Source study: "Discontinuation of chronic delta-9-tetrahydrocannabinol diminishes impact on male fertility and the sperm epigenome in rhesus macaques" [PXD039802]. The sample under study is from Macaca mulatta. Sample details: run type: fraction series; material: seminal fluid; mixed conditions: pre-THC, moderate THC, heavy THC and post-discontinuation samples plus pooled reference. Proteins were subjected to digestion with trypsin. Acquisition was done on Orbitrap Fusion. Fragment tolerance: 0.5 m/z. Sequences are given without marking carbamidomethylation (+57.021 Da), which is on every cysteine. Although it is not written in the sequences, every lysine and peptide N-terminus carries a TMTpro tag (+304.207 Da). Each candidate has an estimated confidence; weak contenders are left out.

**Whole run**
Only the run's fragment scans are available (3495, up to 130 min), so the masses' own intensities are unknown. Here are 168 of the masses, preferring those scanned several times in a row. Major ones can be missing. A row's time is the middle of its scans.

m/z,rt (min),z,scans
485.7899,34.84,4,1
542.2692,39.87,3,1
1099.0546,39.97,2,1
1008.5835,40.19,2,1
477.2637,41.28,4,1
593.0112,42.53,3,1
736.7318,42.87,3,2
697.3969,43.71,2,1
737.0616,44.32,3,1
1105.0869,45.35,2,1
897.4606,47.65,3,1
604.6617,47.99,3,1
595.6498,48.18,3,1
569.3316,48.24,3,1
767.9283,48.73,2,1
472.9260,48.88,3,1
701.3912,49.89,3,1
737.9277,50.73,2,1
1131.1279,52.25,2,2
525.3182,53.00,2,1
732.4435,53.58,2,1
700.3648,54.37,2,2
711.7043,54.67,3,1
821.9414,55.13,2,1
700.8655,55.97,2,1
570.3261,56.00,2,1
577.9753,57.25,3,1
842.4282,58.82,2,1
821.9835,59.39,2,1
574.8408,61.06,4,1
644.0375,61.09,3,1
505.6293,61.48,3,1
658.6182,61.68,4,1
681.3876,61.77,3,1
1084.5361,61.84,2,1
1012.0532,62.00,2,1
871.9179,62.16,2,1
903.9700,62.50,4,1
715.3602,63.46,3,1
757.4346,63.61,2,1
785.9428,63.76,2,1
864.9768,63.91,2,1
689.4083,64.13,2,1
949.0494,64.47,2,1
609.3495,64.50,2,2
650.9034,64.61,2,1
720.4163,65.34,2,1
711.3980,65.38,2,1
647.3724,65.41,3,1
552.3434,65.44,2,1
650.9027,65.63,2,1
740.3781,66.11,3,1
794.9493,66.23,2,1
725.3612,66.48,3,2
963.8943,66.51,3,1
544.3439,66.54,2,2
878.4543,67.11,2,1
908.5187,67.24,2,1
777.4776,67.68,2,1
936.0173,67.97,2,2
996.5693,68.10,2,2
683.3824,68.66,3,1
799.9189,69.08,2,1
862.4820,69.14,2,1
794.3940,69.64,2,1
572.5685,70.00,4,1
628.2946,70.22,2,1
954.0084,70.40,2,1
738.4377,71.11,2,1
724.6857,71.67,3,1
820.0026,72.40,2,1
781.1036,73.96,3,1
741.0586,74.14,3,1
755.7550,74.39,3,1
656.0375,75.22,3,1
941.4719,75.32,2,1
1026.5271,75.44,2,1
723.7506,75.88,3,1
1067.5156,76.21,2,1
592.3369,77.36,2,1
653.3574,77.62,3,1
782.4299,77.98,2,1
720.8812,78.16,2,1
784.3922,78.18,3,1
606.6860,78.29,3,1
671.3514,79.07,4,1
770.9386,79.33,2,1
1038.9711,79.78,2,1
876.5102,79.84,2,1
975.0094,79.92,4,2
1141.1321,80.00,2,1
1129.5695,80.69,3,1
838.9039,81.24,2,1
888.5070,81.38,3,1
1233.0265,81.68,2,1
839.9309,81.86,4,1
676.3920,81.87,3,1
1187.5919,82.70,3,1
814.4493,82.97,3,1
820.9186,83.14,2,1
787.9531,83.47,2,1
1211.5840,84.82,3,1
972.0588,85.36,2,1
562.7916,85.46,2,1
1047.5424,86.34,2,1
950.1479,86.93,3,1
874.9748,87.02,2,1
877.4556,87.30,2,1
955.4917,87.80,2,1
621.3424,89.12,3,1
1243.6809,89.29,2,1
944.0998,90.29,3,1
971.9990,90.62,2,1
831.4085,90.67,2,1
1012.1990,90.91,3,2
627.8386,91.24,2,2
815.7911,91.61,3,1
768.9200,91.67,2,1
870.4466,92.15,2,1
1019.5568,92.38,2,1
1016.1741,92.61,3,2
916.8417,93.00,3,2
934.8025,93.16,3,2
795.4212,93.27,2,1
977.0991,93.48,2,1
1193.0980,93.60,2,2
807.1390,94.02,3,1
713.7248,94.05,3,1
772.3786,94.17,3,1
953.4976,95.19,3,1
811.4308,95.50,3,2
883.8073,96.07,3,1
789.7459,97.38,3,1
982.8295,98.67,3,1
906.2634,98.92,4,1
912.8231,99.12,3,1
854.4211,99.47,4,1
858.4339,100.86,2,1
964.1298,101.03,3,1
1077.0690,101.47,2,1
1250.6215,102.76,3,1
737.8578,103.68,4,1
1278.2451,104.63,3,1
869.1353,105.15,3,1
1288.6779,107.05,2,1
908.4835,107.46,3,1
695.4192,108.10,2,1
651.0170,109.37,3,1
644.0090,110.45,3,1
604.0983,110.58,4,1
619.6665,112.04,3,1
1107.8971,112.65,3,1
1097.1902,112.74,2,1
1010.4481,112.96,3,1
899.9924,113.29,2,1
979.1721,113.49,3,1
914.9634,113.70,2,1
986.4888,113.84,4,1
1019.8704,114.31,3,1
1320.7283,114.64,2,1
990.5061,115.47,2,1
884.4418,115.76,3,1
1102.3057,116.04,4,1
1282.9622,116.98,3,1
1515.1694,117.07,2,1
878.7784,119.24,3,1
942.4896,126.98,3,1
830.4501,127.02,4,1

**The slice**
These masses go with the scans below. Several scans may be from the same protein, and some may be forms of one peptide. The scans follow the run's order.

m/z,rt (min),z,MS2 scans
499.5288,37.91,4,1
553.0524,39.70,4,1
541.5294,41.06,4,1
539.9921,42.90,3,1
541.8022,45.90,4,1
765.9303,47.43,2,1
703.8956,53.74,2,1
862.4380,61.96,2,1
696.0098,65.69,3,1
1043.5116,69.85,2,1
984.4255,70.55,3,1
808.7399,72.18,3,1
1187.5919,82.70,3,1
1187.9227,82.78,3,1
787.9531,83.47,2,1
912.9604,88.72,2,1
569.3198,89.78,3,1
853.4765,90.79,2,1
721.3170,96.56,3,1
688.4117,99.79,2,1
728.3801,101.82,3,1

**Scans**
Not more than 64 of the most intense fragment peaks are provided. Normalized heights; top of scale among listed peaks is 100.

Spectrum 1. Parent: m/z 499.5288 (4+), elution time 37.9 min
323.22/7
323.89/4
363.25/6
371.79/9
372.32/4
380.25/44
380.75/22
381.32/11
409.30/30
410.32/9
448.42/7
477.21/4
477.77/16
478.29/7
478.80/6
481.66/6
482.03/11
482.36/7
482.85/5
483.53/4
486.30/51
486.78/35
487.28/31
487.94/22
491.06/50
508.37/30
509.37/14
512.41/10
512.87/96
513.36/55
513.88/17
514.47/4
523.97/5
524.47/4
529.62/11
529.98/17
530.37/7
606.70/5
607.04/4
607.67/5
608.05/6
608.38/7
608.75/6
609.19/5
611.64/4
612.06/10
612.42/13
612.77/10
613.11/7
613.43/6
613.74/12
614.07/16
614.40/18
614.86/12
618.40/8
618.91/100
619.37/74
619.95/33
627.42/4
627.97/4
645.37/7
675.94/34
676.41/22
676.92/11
Interpreted peaks: 380.25 (y6++) | 409.30 (y3+) | 410.32 (y3+ 13C) | 486.30 (y8++) | 508.37 (y4+) | 512.87 (b4++) | 618.91 (b6++) | 645.37 (y5+) | 675.94 (b7++)
Assignment: ASKEPDNHVYAR
Estimated confidence: 0.98
Other candidates: nothing close
Protein: Glutathione hydrolase (LOC700936, A0A5F7ZVA7)

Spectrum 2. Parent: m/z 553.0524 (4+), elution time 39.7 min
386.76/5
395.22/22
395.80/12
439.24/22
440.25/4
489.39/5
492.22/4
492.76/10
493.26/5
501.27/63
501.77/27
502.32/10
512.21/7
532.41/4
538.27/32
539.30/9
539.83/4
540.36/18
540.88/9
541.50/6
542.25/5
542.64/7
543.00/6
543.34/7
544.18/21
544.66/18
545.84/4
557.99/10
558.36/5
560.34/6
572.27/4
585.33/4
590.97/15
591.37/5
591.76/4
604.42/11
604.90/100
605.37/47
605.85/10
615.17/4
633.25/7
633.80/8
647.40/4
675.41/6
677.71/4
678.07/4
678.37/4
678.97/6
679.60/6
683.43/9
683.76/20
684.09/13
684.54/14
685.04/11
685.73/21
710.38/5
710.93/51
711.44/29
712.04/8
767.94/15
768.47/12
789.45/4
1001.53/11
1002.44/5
Interpreted peaks: 395.22 (y6++) | 439.24 (y3+) | 440.25 (y3+ 13C) | 489.39 (b2+) | 501.27 (y8++) | 532.41 (a3+) | 538.27 (y4+) | 539.30 (y4+ 13C) | 540.36 (b5++) | 560.34 (b3+) | 604.90 (b6++) | 647.40 (b4+) | 675.41 (y5+) | 710.93 (b8++) | 767.94 (b9++) | 789.45 (y6+) | 1001.53 (y8+) | 1002.44 (y8+ 13C)
Assignment: PSASKEPDNHVYTR
Estimated confidence: 0.99
Other candidates: nothing close
Protein: a variant or close relative of Glutathione hydrolase (LOC700936, A0A5F7ZVA7)

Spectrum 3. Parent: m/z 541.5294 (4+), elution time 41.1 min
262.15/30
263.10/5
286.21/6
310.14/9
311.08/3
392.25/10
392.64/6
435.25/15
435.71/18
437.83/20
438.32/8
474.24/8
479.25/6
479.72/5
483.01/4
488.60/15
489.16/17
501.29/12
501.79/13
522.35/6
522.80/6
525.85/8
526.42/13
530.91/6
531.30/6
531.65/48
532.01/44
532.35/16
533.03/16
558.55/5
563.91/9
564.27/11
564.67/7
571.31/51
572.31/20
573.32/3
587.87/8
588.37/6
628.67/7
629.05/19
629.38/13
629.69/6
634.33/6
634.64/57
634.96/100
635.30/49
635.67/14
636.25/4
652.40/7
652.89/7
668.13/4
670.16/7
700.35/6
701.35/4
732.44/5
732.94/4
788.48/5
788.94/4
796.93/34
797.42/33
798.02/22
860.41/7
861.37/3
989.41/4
Interpreted peaks: 262.15 (y2+) | 437.83 (b2++) | 474.24 (y4+) | 531.65 (b7+++) | 564.27 (b8+++) | 571.31 (y5+) | 572.31 (y5+ 13C) | 587.87 (b4++) | 634.96 (b10+++) | 652.40 (b5++) | 700.35 (y6+) | 732.44 (b6++) | 796.93 (b7++) | 860.41 (y7+) | 861.37 (y7+ 13C) | 989.41 (y8+)
Assignment: KHWNECEPPDSR
Estimated confidence: 0.99
Other candidates: nothing close
Protein: Histidine-rich glycoprotein (HRG, F6ZZL9)

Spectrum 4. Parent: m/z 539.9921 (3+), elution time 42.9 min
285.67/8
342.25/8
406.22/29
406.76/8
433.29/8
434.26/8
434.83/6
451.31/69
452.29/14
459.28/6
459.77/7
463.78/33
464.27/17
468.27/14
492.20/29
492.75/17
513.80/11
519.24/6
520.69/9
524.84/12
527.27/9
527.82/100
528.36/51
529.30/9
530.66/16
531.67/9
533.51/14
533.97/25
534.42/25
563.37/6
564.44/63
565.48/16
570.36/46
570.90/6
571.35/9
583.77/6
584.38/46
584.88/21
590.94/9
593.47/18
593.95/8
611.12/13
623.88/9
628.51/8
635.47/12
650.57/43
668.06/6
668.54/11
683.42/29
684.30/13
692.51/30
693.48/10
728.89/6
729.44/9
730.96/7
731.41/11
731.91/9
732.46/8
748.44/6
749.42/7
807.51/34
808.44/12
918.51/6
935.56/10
Interpreted peaks: 285.67 (b2++) | 342.25 (b3++) | 406.22 (b4++) | 433.29 (b1+) | 451.31 (y1+) | 452.29 (y1+ 13C) | 459.28 (y6-H2O++) | 463.78 (b5++) | 468.27 (y6++) | 492.20 (b6++) | 524.84 (y7++) | 527.82 (b7++) | 564.44 (y2+) | 565.48 (y2+ 13C) | 570.36 (b2+) | 584.38 (b8++) | 593.47 (y8++) | 635.47 (y3+) | 683.42 (b3+) | 684.30 (b3+ 13C) | 692.51 (y4+) | 693.48 (y4+ 13C) | 807.51 (y5+) | 808.44 (y5+ 13C) | 918.51 (y6-NH3+) | 935.56 (y6+)
Assignment: QHIQDGALK
Estimated confidence: 0.99
Other candidates: nothing close
Protein: Mannosyl-oligosaccharide glucosidase (MOGS, I0FIG4)

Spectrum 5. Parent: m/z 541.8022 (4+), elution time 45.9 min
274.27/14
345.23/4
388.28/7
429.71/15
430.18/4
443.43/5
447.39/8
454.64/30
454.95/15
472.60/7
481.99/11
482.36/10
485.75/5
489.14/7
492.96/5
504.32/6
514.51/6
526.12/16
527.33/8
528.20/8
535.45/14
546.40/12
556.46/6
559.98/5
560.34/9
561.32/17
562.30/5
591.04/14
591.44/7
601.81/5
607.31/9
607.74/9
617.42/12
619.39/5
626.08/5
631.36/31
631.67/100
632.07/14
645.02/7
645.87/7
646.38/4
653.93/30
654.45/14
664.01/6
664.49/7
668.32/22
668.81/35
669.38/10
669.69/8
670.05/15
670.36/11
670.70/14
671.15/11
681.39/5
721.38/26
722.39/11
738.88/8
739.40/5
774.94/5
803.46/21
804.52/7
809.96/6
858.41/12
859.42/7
Interpreted peaks: 345.23 (y3+) | 429.71 (y7++) | 447.39 (b2+) | 454.64 (y9+++) | 546.40 (b3+) | 561.32 (y5+) | 562.30 (y5+ 13C) | 617.42 (b4+) | 653.93 (b8++) | 681.39 (y9++) | 721.38 (y6+) | 738.88 (y10++) | 803.46 (b6+) | 804.52 (b6+ 13C) | 809.96 (y12++) | 858.41 (y7+)
Assignment: AAVAADAKHCSEIGR
Estimated confidence: 0.99
Other candidates: nothing close
Protein: Glutathione hydrolase (LOC700936, A0A5F7ZVA7)

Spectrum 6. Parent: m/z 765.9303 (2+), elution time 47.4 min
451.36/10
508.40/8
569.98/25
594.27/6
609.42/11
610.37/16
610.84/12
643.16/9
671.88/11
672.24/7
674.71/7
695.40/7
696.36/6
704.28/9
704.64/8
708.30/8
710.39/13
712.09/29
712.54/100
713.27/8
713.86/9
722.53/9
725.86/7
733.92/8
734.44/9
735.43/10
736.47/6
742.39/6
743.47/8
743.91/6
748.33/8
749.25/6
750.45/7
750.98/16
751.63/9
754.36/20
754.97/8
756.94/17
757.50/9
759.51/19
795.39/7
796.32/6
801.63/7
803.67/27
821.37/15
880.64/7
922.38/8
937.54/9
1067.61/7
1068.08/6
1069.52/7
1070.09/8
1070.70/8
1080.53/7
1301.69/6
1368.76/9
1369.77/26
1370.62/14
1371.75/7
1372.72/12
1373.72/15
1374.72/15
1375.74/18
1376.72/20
Interpreted peaks: 451.36 (y1+) | 508.40 (y2+) | 594.27 (b2+) | 609.42 (y3+) | 708.30 (b3+) | 710.39 (y4+) | 756.94 (precursor-H2O++) | 821.37 (b4+) | 922.38 (b5+) | 937.54 (y6+) | 1080.53 (b7+)
Assignment: CENLTTGK
Estimated confidence: 0.90
Other candidates: nothing close
Protein: Attractin (ATRN, F6X837)

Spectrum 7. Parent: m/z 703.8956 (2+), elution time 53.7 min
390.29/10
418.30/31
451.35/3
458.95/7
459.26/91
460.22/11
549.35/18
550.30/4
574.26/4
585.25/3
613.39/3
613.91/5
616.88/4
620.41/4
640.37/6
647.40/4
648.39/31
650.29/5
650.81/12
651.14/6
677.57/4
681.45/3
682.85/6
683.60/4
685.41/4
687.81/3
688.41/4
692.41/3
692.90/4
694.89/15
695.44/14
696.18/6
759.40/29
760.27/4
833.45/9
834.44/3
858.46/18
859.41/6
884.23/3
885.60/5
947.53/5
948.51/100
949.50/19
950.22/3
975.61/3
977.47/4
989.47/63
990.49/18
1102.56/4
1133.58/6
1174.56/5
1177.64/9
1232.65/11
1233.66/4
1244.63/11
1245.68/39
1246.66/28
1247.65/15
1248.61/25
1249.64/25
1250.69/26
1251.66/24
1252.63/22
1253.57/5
Interpreted peaks: 390.29 (a1+) | 418.30 (b1+) | 459.26 (y4+) | 460.22 (y4+ 13C) | 549.35 (b2+) | 550.30 (b2+ 13C) | 574.26 (y5+) | 620.41 (a3+) | 648.39 (b3+) | 685.41 (y6-NH3+) | 694.89 (precursor-H2O++) | 759.40 (y7+) | 760.27 (y7+ 13C) | 833.45 (b5+) | 834.44 (b5+ 13C) | 858.46 (y8+) | 859.41 (y8+ 13C) | 948.51 (b6+) | 949.50 (b6+ 13C) | 989.47 (y9+) | 990.49 (y9+ 13C) | 1133.58 (b8+) | 1232.65 (b9+) | 1233.66 (b9+ 13C)
Assignment: IMVGQDGQVR
Estimated confidence: 0.99
Other candidates: nothing close
Protein: Glutathione hydrolase (LOC700936, A0A5F7ZVA7)

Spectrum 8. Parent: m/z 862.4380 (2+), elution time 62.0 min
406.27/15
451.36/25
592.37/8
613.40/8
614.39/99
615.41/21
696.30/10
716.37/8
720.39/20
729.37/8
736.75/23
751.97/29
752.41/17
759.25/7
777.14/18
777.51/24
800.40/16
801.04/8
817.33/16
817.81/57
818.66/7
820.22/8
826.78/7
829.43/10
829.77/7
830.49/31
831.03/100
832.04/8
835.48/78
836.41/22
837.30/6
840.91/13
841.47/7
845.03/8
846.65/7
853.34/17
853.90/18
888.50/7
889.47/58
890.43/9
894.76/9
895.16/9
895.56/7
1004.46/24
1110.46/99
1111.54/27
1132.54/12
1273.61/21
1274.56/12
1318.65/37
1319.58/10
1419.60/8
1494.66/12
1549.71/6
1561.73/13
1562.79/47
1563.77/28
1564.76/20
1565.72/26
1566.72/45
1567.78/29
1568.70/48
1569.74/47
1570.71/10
Interpreted peaks: 406.27 (b1+) | 451.36 (y1+) | 592.37 (b2+) | 614.39 (y2+) | 615.41 (y2+ 13C) | 720.39 (b3+) | 729.37 (y3+) | 835.48 (b4+) | 836.41 (b4+ 13C) | 853.34 (precursor-H2O++) | 889.47 (y4+) | 890.43 (y4+ 13C) | 1004.46 (y5+) | 1110.46 (b6+) | 1111.54 (b6+ 13C) | 1132.54 (y6+) | 1273.61 (b7+) | 1274.56 (b7+ 13C) | 1318.65 (y7+) | 1319.58 (y7+ 13C)
Assignment: TWQDCDYK
Estimated confidence: 0.99
Other candidates: nothing close
Protein: Cystatin kininogen-type domain-containing protein (KNG1, G7MK69)

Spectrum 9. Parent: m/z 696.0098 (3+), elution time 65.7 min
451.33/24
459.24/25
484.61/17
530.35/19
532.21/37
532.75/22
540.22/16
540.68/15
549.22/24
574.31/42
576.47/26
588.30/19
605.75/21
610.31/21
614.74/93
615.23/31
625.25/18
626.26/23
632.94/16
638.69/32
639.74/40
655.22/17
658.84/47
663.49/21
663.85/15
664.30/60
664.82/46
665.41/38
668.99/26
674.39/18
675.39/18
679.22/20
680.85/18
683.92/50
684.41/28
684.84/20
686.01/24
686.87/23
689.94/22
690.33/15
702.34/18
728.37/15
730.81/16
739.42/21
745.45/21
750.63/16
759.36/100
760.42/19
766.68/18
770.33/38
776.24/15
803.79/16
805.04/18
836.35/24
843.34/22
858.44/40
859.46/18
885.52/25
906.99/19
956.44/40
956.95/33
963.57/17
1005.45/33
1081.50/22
Relative to scan 7, this peptide measures about 679.23 Da heavier. Shared peaks include that scan's y4+, y5+, y7+ and y8+.
Interpreted peaks: 459.24 (y4+) | 574.31 (y5+) | 610.31 (b3+ or y11++) | 614.74 (b8++) | 658.84 (y12++) | 664.30 (b9++) | 683.92 (b10-H2O++) | 690.33 (precursor-H2O+++) | 702.34 (y6+) | 759.36 (y7+) | 760.42 (y7+ 13C) | 770.33 (b4+) | 858.44 (y8+) | 859.46 (y8+ 13C) | 906.99 (b14++) | 956.44 (b15++) | 1005.45 (y9+) | 1081.50 (b7+)
Assignment: SSMCPTIM[+15.9949]VGQDGQVR
Estimated confidence: 0.99
Other candidates: nothing close
Protein: Glutathione hydrolase (LOC700936, A0A5F7ZVA7)

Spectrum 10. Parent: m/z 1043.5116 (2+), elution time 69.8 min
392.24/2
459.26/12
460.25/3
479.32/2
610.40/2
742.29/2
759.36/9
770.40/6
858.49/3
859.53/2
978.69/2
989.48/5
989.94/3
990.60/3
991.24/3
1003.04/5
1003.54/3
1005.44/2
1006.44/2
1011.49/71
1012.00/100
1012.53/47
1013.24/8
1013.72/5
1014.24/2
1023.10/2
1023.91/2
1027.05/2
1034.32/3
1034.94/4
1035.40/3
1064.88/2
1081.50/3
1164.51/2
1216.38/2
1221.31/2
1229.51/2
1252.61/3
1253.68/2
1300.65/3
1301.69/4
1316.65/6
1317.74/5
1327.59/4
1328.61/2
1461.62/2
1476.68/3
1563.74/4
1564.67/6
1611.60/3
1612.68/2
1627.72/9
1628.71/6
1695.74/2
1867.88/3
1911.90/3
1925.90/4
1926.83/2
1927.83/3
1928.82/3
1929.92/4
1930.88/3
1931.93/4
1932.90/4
Same neutral mass as scan 9, in a different charge state, but 4 min later. The peaks in common include scan 9's b4+, b7+, y4+, y7+, y8+ and y9+.
Interpreted peaks: 392.24 (b1+) | 459.26 (y4+) | 460.25 (y4+ 13C) | 479.32 (b2+) | 759.36 (y7+) | 770.40 (b4+) | 858.49 (y8+) | 1005.44 (y9+) | 1081.50 (b7+) | 1316.65 (y12+) | 1317.74 (y12+ 13C) | 1327.59 (b9+) | 1328.61 (b9+ 13C) | 1476.68 (y13+) | 1627.72 (b12+) | 1628.71 (b12+ 13C) | 1911.90 (b15+)
Assignment: SSMCPTIM[+15.9949]VGQDGQVR
Estimated confidence: 0.90
Other candidates: nothing close
Protein: Glutathione hydrolase (LOC700936, A0A5F7ZVA7)

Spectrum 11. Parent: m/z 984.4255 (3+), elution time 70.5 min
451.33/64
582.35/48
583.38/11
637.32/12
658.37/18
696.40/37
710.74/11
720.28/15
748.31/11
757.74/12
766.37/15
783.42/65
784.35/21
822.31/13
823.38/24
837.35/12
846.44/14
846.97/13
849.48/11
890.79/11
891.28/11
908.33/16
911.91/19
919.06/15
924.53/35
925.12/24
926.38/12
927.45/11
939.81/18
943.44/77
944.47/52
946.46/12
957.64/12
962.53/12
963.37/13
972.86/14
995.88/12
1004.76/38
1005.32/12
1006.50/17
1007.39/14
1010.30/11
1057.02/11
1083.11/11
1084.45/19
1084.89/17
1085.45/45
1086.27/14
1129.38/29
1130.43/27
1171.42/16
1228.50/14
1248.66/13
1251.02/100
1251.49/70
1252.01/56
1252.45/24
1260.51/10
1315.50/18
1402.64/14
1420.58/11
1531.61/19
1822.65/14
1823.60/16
Interpreted peaks: 451.33 (y1+) | 582.35 (y2+) | 583.38 (y2+ 13C) | 637.32 (b3+) | 658.37 (b10++) | 696.40 (y3+) | 766.37 (b12++ or y4-NH3+) | 783.42 (y4+) | 784.35 (y4+ 13C) | 823.38 (b5+) | 837.35 (b13-H2O++) | 846.44 (b13++) | 891.28 (y12++) | 911.91 (b14++) | 926.38 (y5-NH3+) | 943.44 (y5+) | 944.47 (y5+ 13C) | 995.88 (b15-H2O++) | 1004.76 (b15++) | 1084.45 (b7+) | 1084.89 (b16++) | 1171.42 (b8+) | 1228.50 (b9+) | 1251.02 (b19++) | 1260.51 (y7+) | 1315.50 (b10+) | 1402.64 (b11+ or y8-H2O+) | 1420.58 (y8+) | 1531.61 (b12+) | 1822.65 (b14+) | 1823.60 (b14+ 13C)
Assignment: TACGECTSGSSECMWCSNMK
Estimated confidence: 0.99
Other candidates: nothing close
Protein: Attractin (ATRN, F6X837)

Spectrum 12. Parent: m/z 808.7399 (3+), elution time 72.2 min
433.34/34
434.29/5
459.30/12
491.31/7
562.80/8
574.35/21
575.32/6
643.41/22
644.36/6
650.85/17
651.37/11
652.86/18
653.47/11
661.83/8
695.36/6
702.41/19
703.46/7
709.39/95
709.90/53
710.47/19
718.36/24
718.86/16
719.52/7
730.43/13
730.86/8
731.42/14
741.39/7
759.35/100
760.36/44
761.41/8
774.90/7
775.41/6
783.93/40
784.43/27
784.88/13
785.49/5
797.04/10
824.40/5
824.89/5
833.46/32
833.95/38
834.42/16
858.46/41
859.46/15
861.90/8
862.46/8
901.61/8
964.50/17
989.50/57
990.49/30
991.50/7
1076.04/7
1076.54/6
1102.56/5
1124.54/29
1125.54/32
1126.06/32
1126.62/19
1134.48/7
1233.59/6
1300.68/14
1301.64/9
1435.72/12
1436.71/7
Relative to scan 10, this peptide measures about 338.19 Da heavier. The peaks in common include that scan's y4+, y7+ and y8+. Moved by the same mass: scan 10's b1+ to 730.43 (b4+ here).
Interpreted peaks: 433.34 (b1+) | 434.29 (b1+ 13C) | 459.30 (y4+) | 562.80 (b7++) | 574.35 (y5+) | 575.32 (y5+ 13C) | 643.41 (b3+) | 644.36 (b3+ 13C) | 650.85 (y12++) | 652.86 (b9-H2O++) | 661.83 (b9++) | 702.41 (y6+) | 703.46 (y6+ 13C) | 709.39 (b10-H2O++) | 718.36 (b10++) | 730.43 (b4+) | 730.86 (y13++) | 741.39 (y7-H2O+) | 759.35 (y7+) | 760.36 (y7+ 13C) | 774.90 (b11-H2O++) | 783.93 (b11++) | 824.40 (b12-H2O++) | 833.46 (b12++) | 858.46 (y8+) | 859.46 (y8+ 13C) | 861.90 (b13++) | 964.50 (b6+) | 989.50 (y9+) | 990.49 (y9+ 13C) | 1076.04 (b17++) | 1102.56 (y10+) | 1124.54 (b7+) | 1125.54 (b18++) | 1300.68 (y12+) | 1301.64 (y12+ 13C) | 1435.72 (b10+) | 1436.71 (b10+ 13C)
Assignment: QPLSSM[+15.9949]CPTIMVGQDGQVR
Estimated confidence: 0.99
Other candidates: nothing close
Protein: Glutathione hydrolase (LOC700936, A0A5F7ZVA7)

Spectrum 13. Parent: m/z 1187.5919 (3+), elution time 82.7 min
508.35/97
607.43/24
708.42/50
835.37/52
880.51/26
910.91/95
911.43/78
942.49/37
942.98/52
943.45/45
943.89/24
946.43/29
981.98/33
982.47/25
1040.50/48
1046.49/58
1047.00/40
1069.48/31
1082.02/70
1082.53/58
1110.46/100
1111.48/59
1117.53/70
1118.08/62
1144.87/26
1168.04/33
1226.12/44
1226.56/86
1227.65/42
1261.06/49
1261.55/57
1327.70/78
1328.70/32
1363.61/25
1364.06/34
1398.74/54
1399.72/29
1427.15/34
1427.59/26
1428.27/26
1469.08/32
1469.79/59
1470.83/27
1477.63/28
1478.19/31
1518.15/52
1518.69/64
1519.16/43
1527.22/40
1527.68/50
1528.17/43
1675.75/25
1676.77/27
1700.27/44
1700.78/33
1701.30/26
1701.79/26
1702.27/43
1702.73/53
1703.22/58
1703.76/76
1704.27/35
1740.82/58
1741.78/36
Interpreted peaks: 508.35 (y2+) | 607.43 (y3+) | 708.42 (y4+) | 835.37 (b4+ or y14++) | 880.51 (y6+) | 910.91 (b9++) | 946.43 (b10++) | 981.98 (b11++) | 1040.50 (y7+) | 1046.49 (b12++) | 1082.02 (b13++) | 1110.46 (b6+) | 1111.48 (b6+ 13C) | 1117.53 (b14++) | 1144.87 (y17++) | 1168.04 (b15++) | 1226.12 (y18++) | 1226.56 (y9+) | 1227.65 (y9+ 13C) | 1261.55 (b17++) | 1327.70 (y10+) | 1328.70 (y10+ 13C) | 1364.06 (y20++) | 1398.74 (y11+) | 1399.72 (y11+ 13C) | 1427.15 (b20++) | 1469.79 (y12+) | 1470.83 (y12+ 13C) | 1477.63 (b21++) | 1527.68 (b22++) | 1740.82 (y15+) | 1741.78 (y15+ 13C)
Assignment: TWQDCDYKDAAEAATGECTATVGK
Estimated confidence: 0.99
Other candidates: nothing close
Protein: Cystatin kininogen-type domain-containing protein (KNG1, G7MK69)

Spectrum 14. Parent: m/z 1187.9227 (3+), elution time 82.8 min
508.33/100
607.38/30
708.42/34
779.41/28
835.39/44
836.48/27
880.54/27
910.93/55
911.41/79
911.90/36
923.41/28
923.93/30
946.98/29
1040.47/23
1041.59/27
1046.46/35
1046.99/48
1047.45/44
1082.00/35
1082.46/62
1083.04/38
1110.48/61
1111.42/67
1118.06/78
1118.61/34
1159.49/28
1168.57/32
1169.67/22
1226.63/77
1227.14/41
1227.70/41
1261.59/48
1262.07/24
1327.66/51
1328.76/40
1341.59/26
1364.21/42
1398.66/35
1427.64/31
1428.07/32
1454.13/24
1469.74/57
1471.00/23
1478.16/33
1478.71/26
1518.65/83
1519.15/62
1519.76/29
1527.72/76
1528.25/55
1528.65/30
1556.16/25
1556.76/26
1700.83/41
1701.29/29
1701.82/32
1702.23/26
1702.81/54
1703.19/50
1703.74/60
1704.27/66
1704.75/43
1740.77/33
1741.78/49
Relative to scan 13, the neutral mass is about 0.99 Da heavier. Shared peaks include that scan's y4+, y6+, y7+, y9+, y10+, y11+, y12+ and y15+.
Interpreted peaks: 508.33 (y2+) | 607.38 (y3+) | 708.42 (y4+) | 779.41 (y5+) | 835.39 (y14++) | 880.54 (y6+) | 911.41 (b9++) | 946.98 (b10++) | 1040.47 (y7+) | 1046.99 (b12++) | 1082.46 (b13++) | 1111.42 (b6+) | 1118.06 (b14++) | 1159.49 (b15-H2O++) | 1168.57 (b15++) | 1226.63 (y9+) | 1261.59 (b17++) | 1327.66 (y10+) | 1328.76 (y10+ 13C) | 1341.59 (b18++) | 1398.66 (y11+) | 1428.07 (b20++) | 1469.74 (y12+) | 1478.16 (b21++) | 1527.72 (b22++) | 1556.16 (b23++) | 1740.77 (y15+)
Assignment: TWQ[+0.9840]DCDYKDAAEAATGECTATVGK
Estimated confidence: 0.80
Other candidates: nothing close
Protein: Cystatin kininogen-type domain-containing protein (KNG1, G7MK69), if the peptide is right

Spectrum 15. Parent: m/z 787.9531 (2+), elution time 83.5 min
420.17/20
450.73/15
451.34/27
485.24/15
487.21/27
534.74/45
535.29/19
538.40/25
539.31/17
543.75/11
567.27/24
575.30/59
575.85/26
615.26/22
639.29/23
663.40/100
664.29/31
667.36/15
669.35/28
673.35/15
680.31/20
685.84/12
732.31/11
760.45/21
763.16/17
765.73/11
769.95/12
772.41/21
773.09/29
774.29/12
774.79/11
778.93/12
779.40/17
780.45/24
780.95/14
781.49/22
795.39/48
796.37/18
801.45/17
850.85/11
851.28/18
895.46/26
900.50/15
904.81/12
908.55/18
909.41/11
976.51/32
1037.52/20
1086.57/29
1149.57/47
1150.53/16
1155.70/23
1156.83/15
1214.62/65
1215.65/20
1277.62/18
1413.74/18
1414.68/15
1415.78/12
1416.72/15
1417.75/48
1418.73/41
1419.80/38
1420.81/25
Interpreted peaks: 420.17 (b1+) | 451.34 (y1+) | 538.40 (y2+) | 567.27 (b2+) | 667.36 (y3+) | 680.31 (b3+) | 778.93 (precursor-H2O++) | 780.45 (y4+) | 795.39 (b4+) | 796.37 (b4+ 13C) | 895.46 (y5+) | 908.55 (b5+) | 909.41 (b5+ 13C) | 1037.52 (b6+) | 1155.70 (y7+) | 1156.83 (y7+ 13C)
Assignment: DFIDIESK
Estimated confidence: 0.99
Other candidates: nothing close
Protein: Lipoprotein lipase (LPL, A0A5K1VTR4)

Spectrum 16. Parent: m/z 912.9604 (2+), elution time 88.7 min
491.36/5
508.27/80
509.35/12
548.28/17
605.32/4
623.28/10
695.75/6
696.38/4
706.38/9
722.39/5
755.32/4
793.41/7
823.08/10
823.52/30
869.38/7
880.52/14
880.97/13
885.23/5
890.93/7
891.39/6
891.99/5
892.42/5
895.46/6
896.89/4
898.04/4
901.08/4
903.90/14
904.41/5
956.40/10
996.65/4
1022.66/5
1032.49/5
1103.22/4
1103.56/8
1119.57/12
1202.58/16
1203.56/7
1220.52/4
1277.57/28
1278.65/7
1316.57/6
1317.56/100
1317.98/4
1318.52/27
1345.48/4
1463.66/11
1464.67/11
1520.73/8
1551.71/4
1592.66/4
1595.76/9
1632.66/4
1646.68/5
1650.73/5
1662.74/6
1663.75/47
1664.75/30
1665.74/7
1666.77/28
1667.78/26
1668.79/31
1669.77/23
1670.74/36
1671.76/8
Interpreted peaks: 508.27 (y4+) | 509.35 (y4+ 13C) | 548.28 (b3+) | 623.28 (y5+) | 706.38 (b5+) | 722.39 (y6+) | 793.41 (b6+) | 869.38 (y7+) | 903.90 (precursor-H2O++) | 956.40 (b7+) | 1032.49 (y8+) | 1103.56 (b8+) | 1119.57 (y9+) | 1202.58 (b9+) | 1220.52 (y10+) | 1277.57 (y11+) | 1278.65 (y11+ 13C) | 1317.56 (b10+) | 1463.66 (y13+) | 1551.71 (b12+) | 1650.73 (b13+)
Assignment: GGEGTSYFVDFSVR
Estimated confidence: 0.99
Other candidates: nothing close
Protein: Histidine-rich glycoprotein (HRG, F6ZZL9)

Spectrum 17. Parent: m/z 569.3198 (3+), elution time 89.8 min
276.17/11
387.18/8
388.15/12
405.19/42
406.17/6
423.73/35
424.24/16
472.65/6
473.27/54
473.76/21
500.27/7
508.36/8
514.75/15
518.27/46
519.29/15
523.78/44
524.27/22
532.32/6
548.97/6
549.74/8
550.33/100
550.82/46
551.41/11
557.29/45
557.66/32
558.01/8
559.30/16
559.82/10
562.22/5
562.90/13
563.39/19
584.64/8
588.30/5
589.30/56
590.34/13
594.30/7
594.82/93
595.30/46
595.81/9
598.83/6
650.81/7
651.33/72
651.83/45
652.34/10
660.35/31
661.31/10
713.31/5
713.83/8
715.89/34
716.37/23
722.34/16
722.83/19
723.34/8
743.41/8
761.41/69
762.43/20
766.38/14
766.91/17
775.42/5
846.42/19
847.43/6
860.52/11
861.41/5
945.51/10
Interpreted peaks: 276.17 (y2+) | 387.18 (y3-H2O+) | 388.15 (y3-NH3+ or b4++) | 405.19 (y3+) | 406.17 (y3+ 13C) | 473.27 (b6++) | 500.27 (y4-H2O+) | 514.75 (b7-H2O++) | 518.27 (y4+) | 519.29 (y4+ 13C) | 523.78 (b7++) | 532.32 (b2+) | 550.33 (b8-H2O++) | 559.30 (b8++) | 563.39 (precursor-H2O+++) | 588.30 (y11++) | 589.30 (y5+) | 590.34 (y5+ 13C) | 594.82 (b9++) | 651.33 (b10++) | 660.35 (y6+) | 661.31 (y6+ 13C) | 715.89 (b11++) | 743.41 (y7-H2O+) | 761.41 (y7+) | 762.43 (y7+ 13C) | 766.91 (b12++) | 775.42 (b4+) | 846.42 (b5+) | 847.43 (b5+ 13C) | 860.52 (y8+) | 861.41 (y8+ 13C) | 945.51 (b6+)
Assignment: NIDQAVTAALETR
Estimated confidence: 0.99
Other candidates: nothing close
Protein: Glutathione hydrolase (LOC700936, A0A5F7ZVA7)

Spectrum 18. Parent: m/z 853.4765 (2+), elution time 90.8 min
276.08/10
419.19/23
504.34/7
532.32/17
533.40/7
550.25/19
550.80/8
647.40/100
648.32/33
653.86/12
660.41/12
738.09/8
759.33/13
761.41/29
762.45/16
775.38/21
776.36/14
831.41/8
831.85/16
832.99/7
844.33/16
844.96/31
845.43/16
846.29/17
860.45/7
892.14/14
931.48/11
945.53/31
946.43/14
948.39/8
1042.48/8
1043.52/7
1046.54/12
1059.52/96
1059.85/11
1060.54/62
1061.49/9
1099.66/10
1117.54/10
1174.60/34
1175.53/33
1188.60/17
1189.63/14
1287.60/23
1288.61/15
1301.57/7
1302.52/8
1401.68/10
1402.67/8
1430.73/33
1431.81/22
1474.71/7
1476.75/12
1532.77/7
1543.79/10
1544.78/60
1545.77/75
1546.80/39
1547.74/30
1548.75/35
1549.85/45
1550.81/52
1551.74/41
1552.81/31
The same neutral mass as scan 17, at another charge. Shared peaks include scan 17's b2+, b4+, b5+, b6+, y2+, y6+, y7+ and y8+.
Interpreted peaks: 276.08 (y2+) | 419.19 (b1+) | 504.34 (a2+) | 532.32 (b2+) | 533.40 (b2+ 13C) | 647.40 (b3+) | 648.32 (b3+ 13C) | 660.41 (y6+) | 761.41 (y7+) | 762.45 (y7+ 13C) | 775.38 (b4+) | 844.33 (precursor-H2O++) | 845.43 (precursor-NH3++) | 846.29 (b5+) | 860.45 (y8+) | 931.48 (y9+) | 945.53 (b6+) | 946.43 (b6+ 13C) | 1042.48 (y10-NH3+) | 1043.52 (y10-NH3+ 13C) | 1046.54 (b7+) | 1059.52 (y10+) | 1099.66 (b8-H2O+) | 1117.54 (b8+) | 1174.60 (y11+) | 1188.60 (b9+) | 1189.63 (b9+ 13C) | 1287.60 (y12+) | 1288.61 (y12+ 13C) | 1301.57 (b10+) | 1430.73 (b11+) | 1431.81 (b11+ 13C)
Assignment: NIDQAVTAALETR
Estimated confidence: 0.99
Other candidates: nothing close
Protein: Glutathione hydrolase (LOC700936, A0A5F7ZVA7)

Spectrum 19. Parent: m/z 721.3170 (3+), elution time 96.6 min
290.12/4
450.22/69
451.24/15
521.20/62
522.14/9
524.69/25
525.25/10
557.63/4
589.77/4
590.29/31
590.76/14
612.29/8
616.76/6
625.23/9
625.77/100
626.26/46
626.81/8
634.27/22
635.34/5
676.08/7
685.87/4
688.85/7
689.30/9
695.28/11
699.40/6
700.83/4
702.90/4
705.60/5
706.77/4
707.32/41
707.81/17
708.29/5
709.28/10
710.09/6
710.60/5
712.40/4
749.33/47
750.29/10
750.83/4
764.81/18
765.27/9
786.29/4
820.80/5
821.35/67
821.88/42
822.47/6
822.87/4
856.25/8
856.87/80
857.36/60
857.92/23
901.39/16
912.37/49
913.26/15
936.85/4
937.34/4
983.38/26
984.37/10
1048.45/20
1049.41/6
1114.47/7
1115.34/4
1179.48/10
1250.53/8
Interpreted peaks: 290.12 (y2+) | 450.22 (y3+) | 451.24 (y3+ 13C) | 521.20 (y4+) | 522.14 (y4+ 13C) | 524.69 (b6++) | 557.63 (y9++) | 590.29 (b7++) | 612.29 (b2+) | 616.76 (b8-H2O++) | 625.77 (b8++) | 634.27 (y5+) | 635.34 (y5+ 13C) | 688.85 (y11++) | 699.40 (b3+) | 707.32 (b9++) | 749.33 (y6+) | 750.29 (y6+ 13C) | 764.81 (b10++) | 786.29 (b4+) | 821.35 (b11++) | 856.87 (b12++) | 901.39 (b5+) | 912.37 (y7+) | 913.26 (y7+ 13C) | 936.85 (b13++) | 983.38 (y8+) | 984.37 (y8+ 13C) | 1048.45 (b6+) | 1049.41 (b6+ 13C) | 1114.47 (y9+) | 1115.34 (y9+ 13C) | 1179.48 (b7+) | 1250.53 (b8+)
Assignment: CFSSDFMAYDIACDR
Estimated confidence: 0.99
Other candidates: nothing close
Protein: Attractin (ATRN, F6X837)

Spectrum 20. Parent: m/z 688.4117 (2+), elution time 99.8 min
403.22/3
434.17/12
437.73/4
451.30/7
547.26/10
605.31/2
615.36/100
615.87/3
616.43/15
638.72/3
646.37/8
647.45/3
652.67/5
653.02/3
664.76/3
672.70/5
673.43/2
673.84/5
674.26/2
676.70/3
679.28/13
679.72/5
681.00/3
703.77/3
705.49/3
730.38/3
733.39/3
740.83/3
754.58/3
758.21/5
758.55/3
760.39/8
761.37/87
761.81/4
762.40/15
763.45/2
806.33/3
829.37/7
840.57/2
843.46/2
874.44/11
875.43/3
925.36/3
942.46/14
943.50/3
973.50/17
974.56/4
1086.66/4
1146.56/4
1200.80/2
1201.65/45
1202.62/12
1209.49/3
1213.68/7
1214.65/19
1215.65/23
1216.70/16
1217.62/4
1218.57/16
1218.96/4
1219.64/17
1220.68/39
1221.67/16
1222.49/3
Interpreted peaks: 403.22 (y3+) | 434.17 (b1+) | 547.26 (b2+) | 615.36 (y5+) | 646.37 (b3+) | 647.45 (b3+ 13C) | 679.28 (precursor-H2O++) | 730.38 (y6+) | 733.39 (a4+) | 761.37 (b4+) | 829.37 (y7+) | 874.44 (b5+) | 875.43 (b5+ 13C) | 942.46 (y8+) | 943.50 (y8+ 13C) | 973.50 (b6+) | 974.56 (b6+ 13C) | 1086.66 (b7+) | 1201.65 (b8+) | 1202.62 (b8+ 13C)
Assignment: EIVDLVLDR
Estimated confidence: 0.99
Other candidates: nothing close
Protein: Tubulin alpha chain (TUBA3E, F7H8S7)

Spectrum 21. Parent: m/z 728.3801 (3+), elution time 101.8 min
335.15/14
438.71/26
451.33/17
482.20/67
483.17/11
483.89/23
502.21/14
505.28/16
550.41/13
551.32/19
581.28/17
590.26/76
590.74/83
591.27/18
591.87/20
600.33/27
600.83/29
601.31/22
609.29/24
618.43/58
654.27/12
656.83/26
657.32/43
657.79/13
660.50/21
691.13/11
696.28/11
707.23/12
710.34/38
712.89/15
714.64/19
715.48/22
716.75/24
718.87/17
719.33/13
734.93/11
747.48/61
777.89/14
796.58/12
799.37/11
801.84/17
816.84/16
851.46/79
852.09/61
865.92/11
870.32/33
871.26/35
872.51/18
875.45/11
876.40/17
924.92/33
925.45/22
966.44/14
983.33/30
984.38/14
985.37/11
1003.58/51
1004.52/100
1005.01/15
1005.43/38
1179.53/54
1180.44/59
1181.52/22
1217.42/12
Interpreted peaks: 335.15 (y2+) | 482.20 (y3+) | 483.17 (y3+ 13C) | 505.28 (b2+) | 551.32 (b7++) | 581.28 (y4+) | 590.74 (y9++) | 600.33 (b3-H2O+) | 600.83 (b8++) | 618.43 (b3+) | 654.27 (y10++) | 657.32 (b9++) | 710.34 (y5+) | 718.87 (y11++) | 747.48 (b4+) | 801.84 (b11++) | 851.46 (b12++) | 870.32 (y6+) | 876.40 (b5+) | 924.92 (b13++) | 966.44 (y7-NH3+) | 983.33 (y7+) | 984.38 (y7+ 13C) | 1004.52 (b6+) | 1005.01 (b14++) | 1179.53 (y9+)
Assignment: TVIEQ[+0.9840]QPVLCEVFCR
Estimated confidence: 0.85
Other candidates: TVIEQQ[+0.9840]PVLCEVFCR - 0.10
The fragments leave the site open.
Protein: Glutathione hydrolase (LOC700936, A0A5F7ZVA7)

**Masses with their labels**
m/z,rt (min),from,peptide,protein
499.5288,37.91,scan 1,ASKEPDNHVYAR,Glutathione hydrolase (A0A5F7ZVA7)
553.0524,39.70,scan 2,PSASKEPDNHVYTR,a variant or close relative of Glutathione hydrolase (A0A5F7ZVA7)
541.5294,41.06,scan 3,KHWNECEPPDSR,HRG
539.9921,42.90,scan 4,QHIQDGALK,MOGS
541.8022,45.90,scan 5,AAVAADAKHCSEIGR,Glutathione hydrolase (A0A5F7ZVA7)
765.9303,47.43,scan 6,CENLTTGK,ATRN
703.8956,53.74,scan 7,IMVGQDGQVR,Glutathione hydrolase (A0A5F7ZVA7)
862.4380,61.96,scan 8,TWQDCDYK,KNG1
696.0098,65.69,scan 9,SSMCPTIM[+15.9949]VGQDGQVR,Glutathione hydrolase (A0A5F7ZVA7)
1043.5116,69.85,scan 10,SSMCPTIM[+15.9949]VGQDGQVR,Glutathione hydrolase (A0A5F7ZVA7)
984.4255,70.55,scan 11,TACGECTSGSSECMWCSNMK,ATRN
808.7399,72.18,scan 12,QPLSSM[+15.9949]CPTIMVGQDGQVR,Glutathione hydrolase (A0A5F7ZVA7)
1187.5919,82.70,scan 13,TWQDCDYKDAAEAATGECTATVGK,KNG1
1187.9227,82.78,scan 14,TWQ[+0.9840]DCDYKDAAEAATGECTATVGK (uncertain),"KNG1, if the peptide is right"
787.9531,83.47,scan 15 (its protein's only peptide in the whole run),DFIDIESK,LPL (rests on one peptide)
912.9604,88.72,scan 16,GGEGTSYFVDFSVR,HRG
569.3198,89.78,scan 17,NIDQAVTAALETR,Glutathione hydrolase (A0A5F7ZVA7)
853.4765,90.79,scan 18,NIDQAVTAALETR,Glutathione hydrolase (A0A5F7ZVA7)
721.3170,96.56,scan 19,CFSSDFMAYDIACDR,ATRN
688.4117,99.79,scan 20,EIVDLVLDR,TUBA3E
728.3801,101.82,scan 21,TVIEQ[+0.9840]QPVLCEVFCR (site uncertain),Glutathione hydrolase (A0A5F7ZVA7)

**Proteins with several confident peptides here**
- Scans 1, 2, 5, 7, 9, 10, 12, 17, 18 and 21: 8 peptides of Glutathione hydrolase (LOC700936, A0A5F7ZVA7) or of its close relatives.
- Scans 3 and 16: 2 peptides of Histidine-rich glycoprotein (HRG, F6ZZL9). These scans cover residues 84-95 and 188-201 of its 525 residues.
- Scans 6, 11 and 19: 3 peptides of Attractin (ATRN, F6X837). These scans cover residues 586-600, 938-957 and 1081-1088 of its 1430 residues.
- Scans 8 and 13: 2 peptides of Cystatin kininogen-type domain-containing protein (KNG1, G7MK69). These scans cover residues 90-113 of its 644 residues. Scan 14 may belong here too.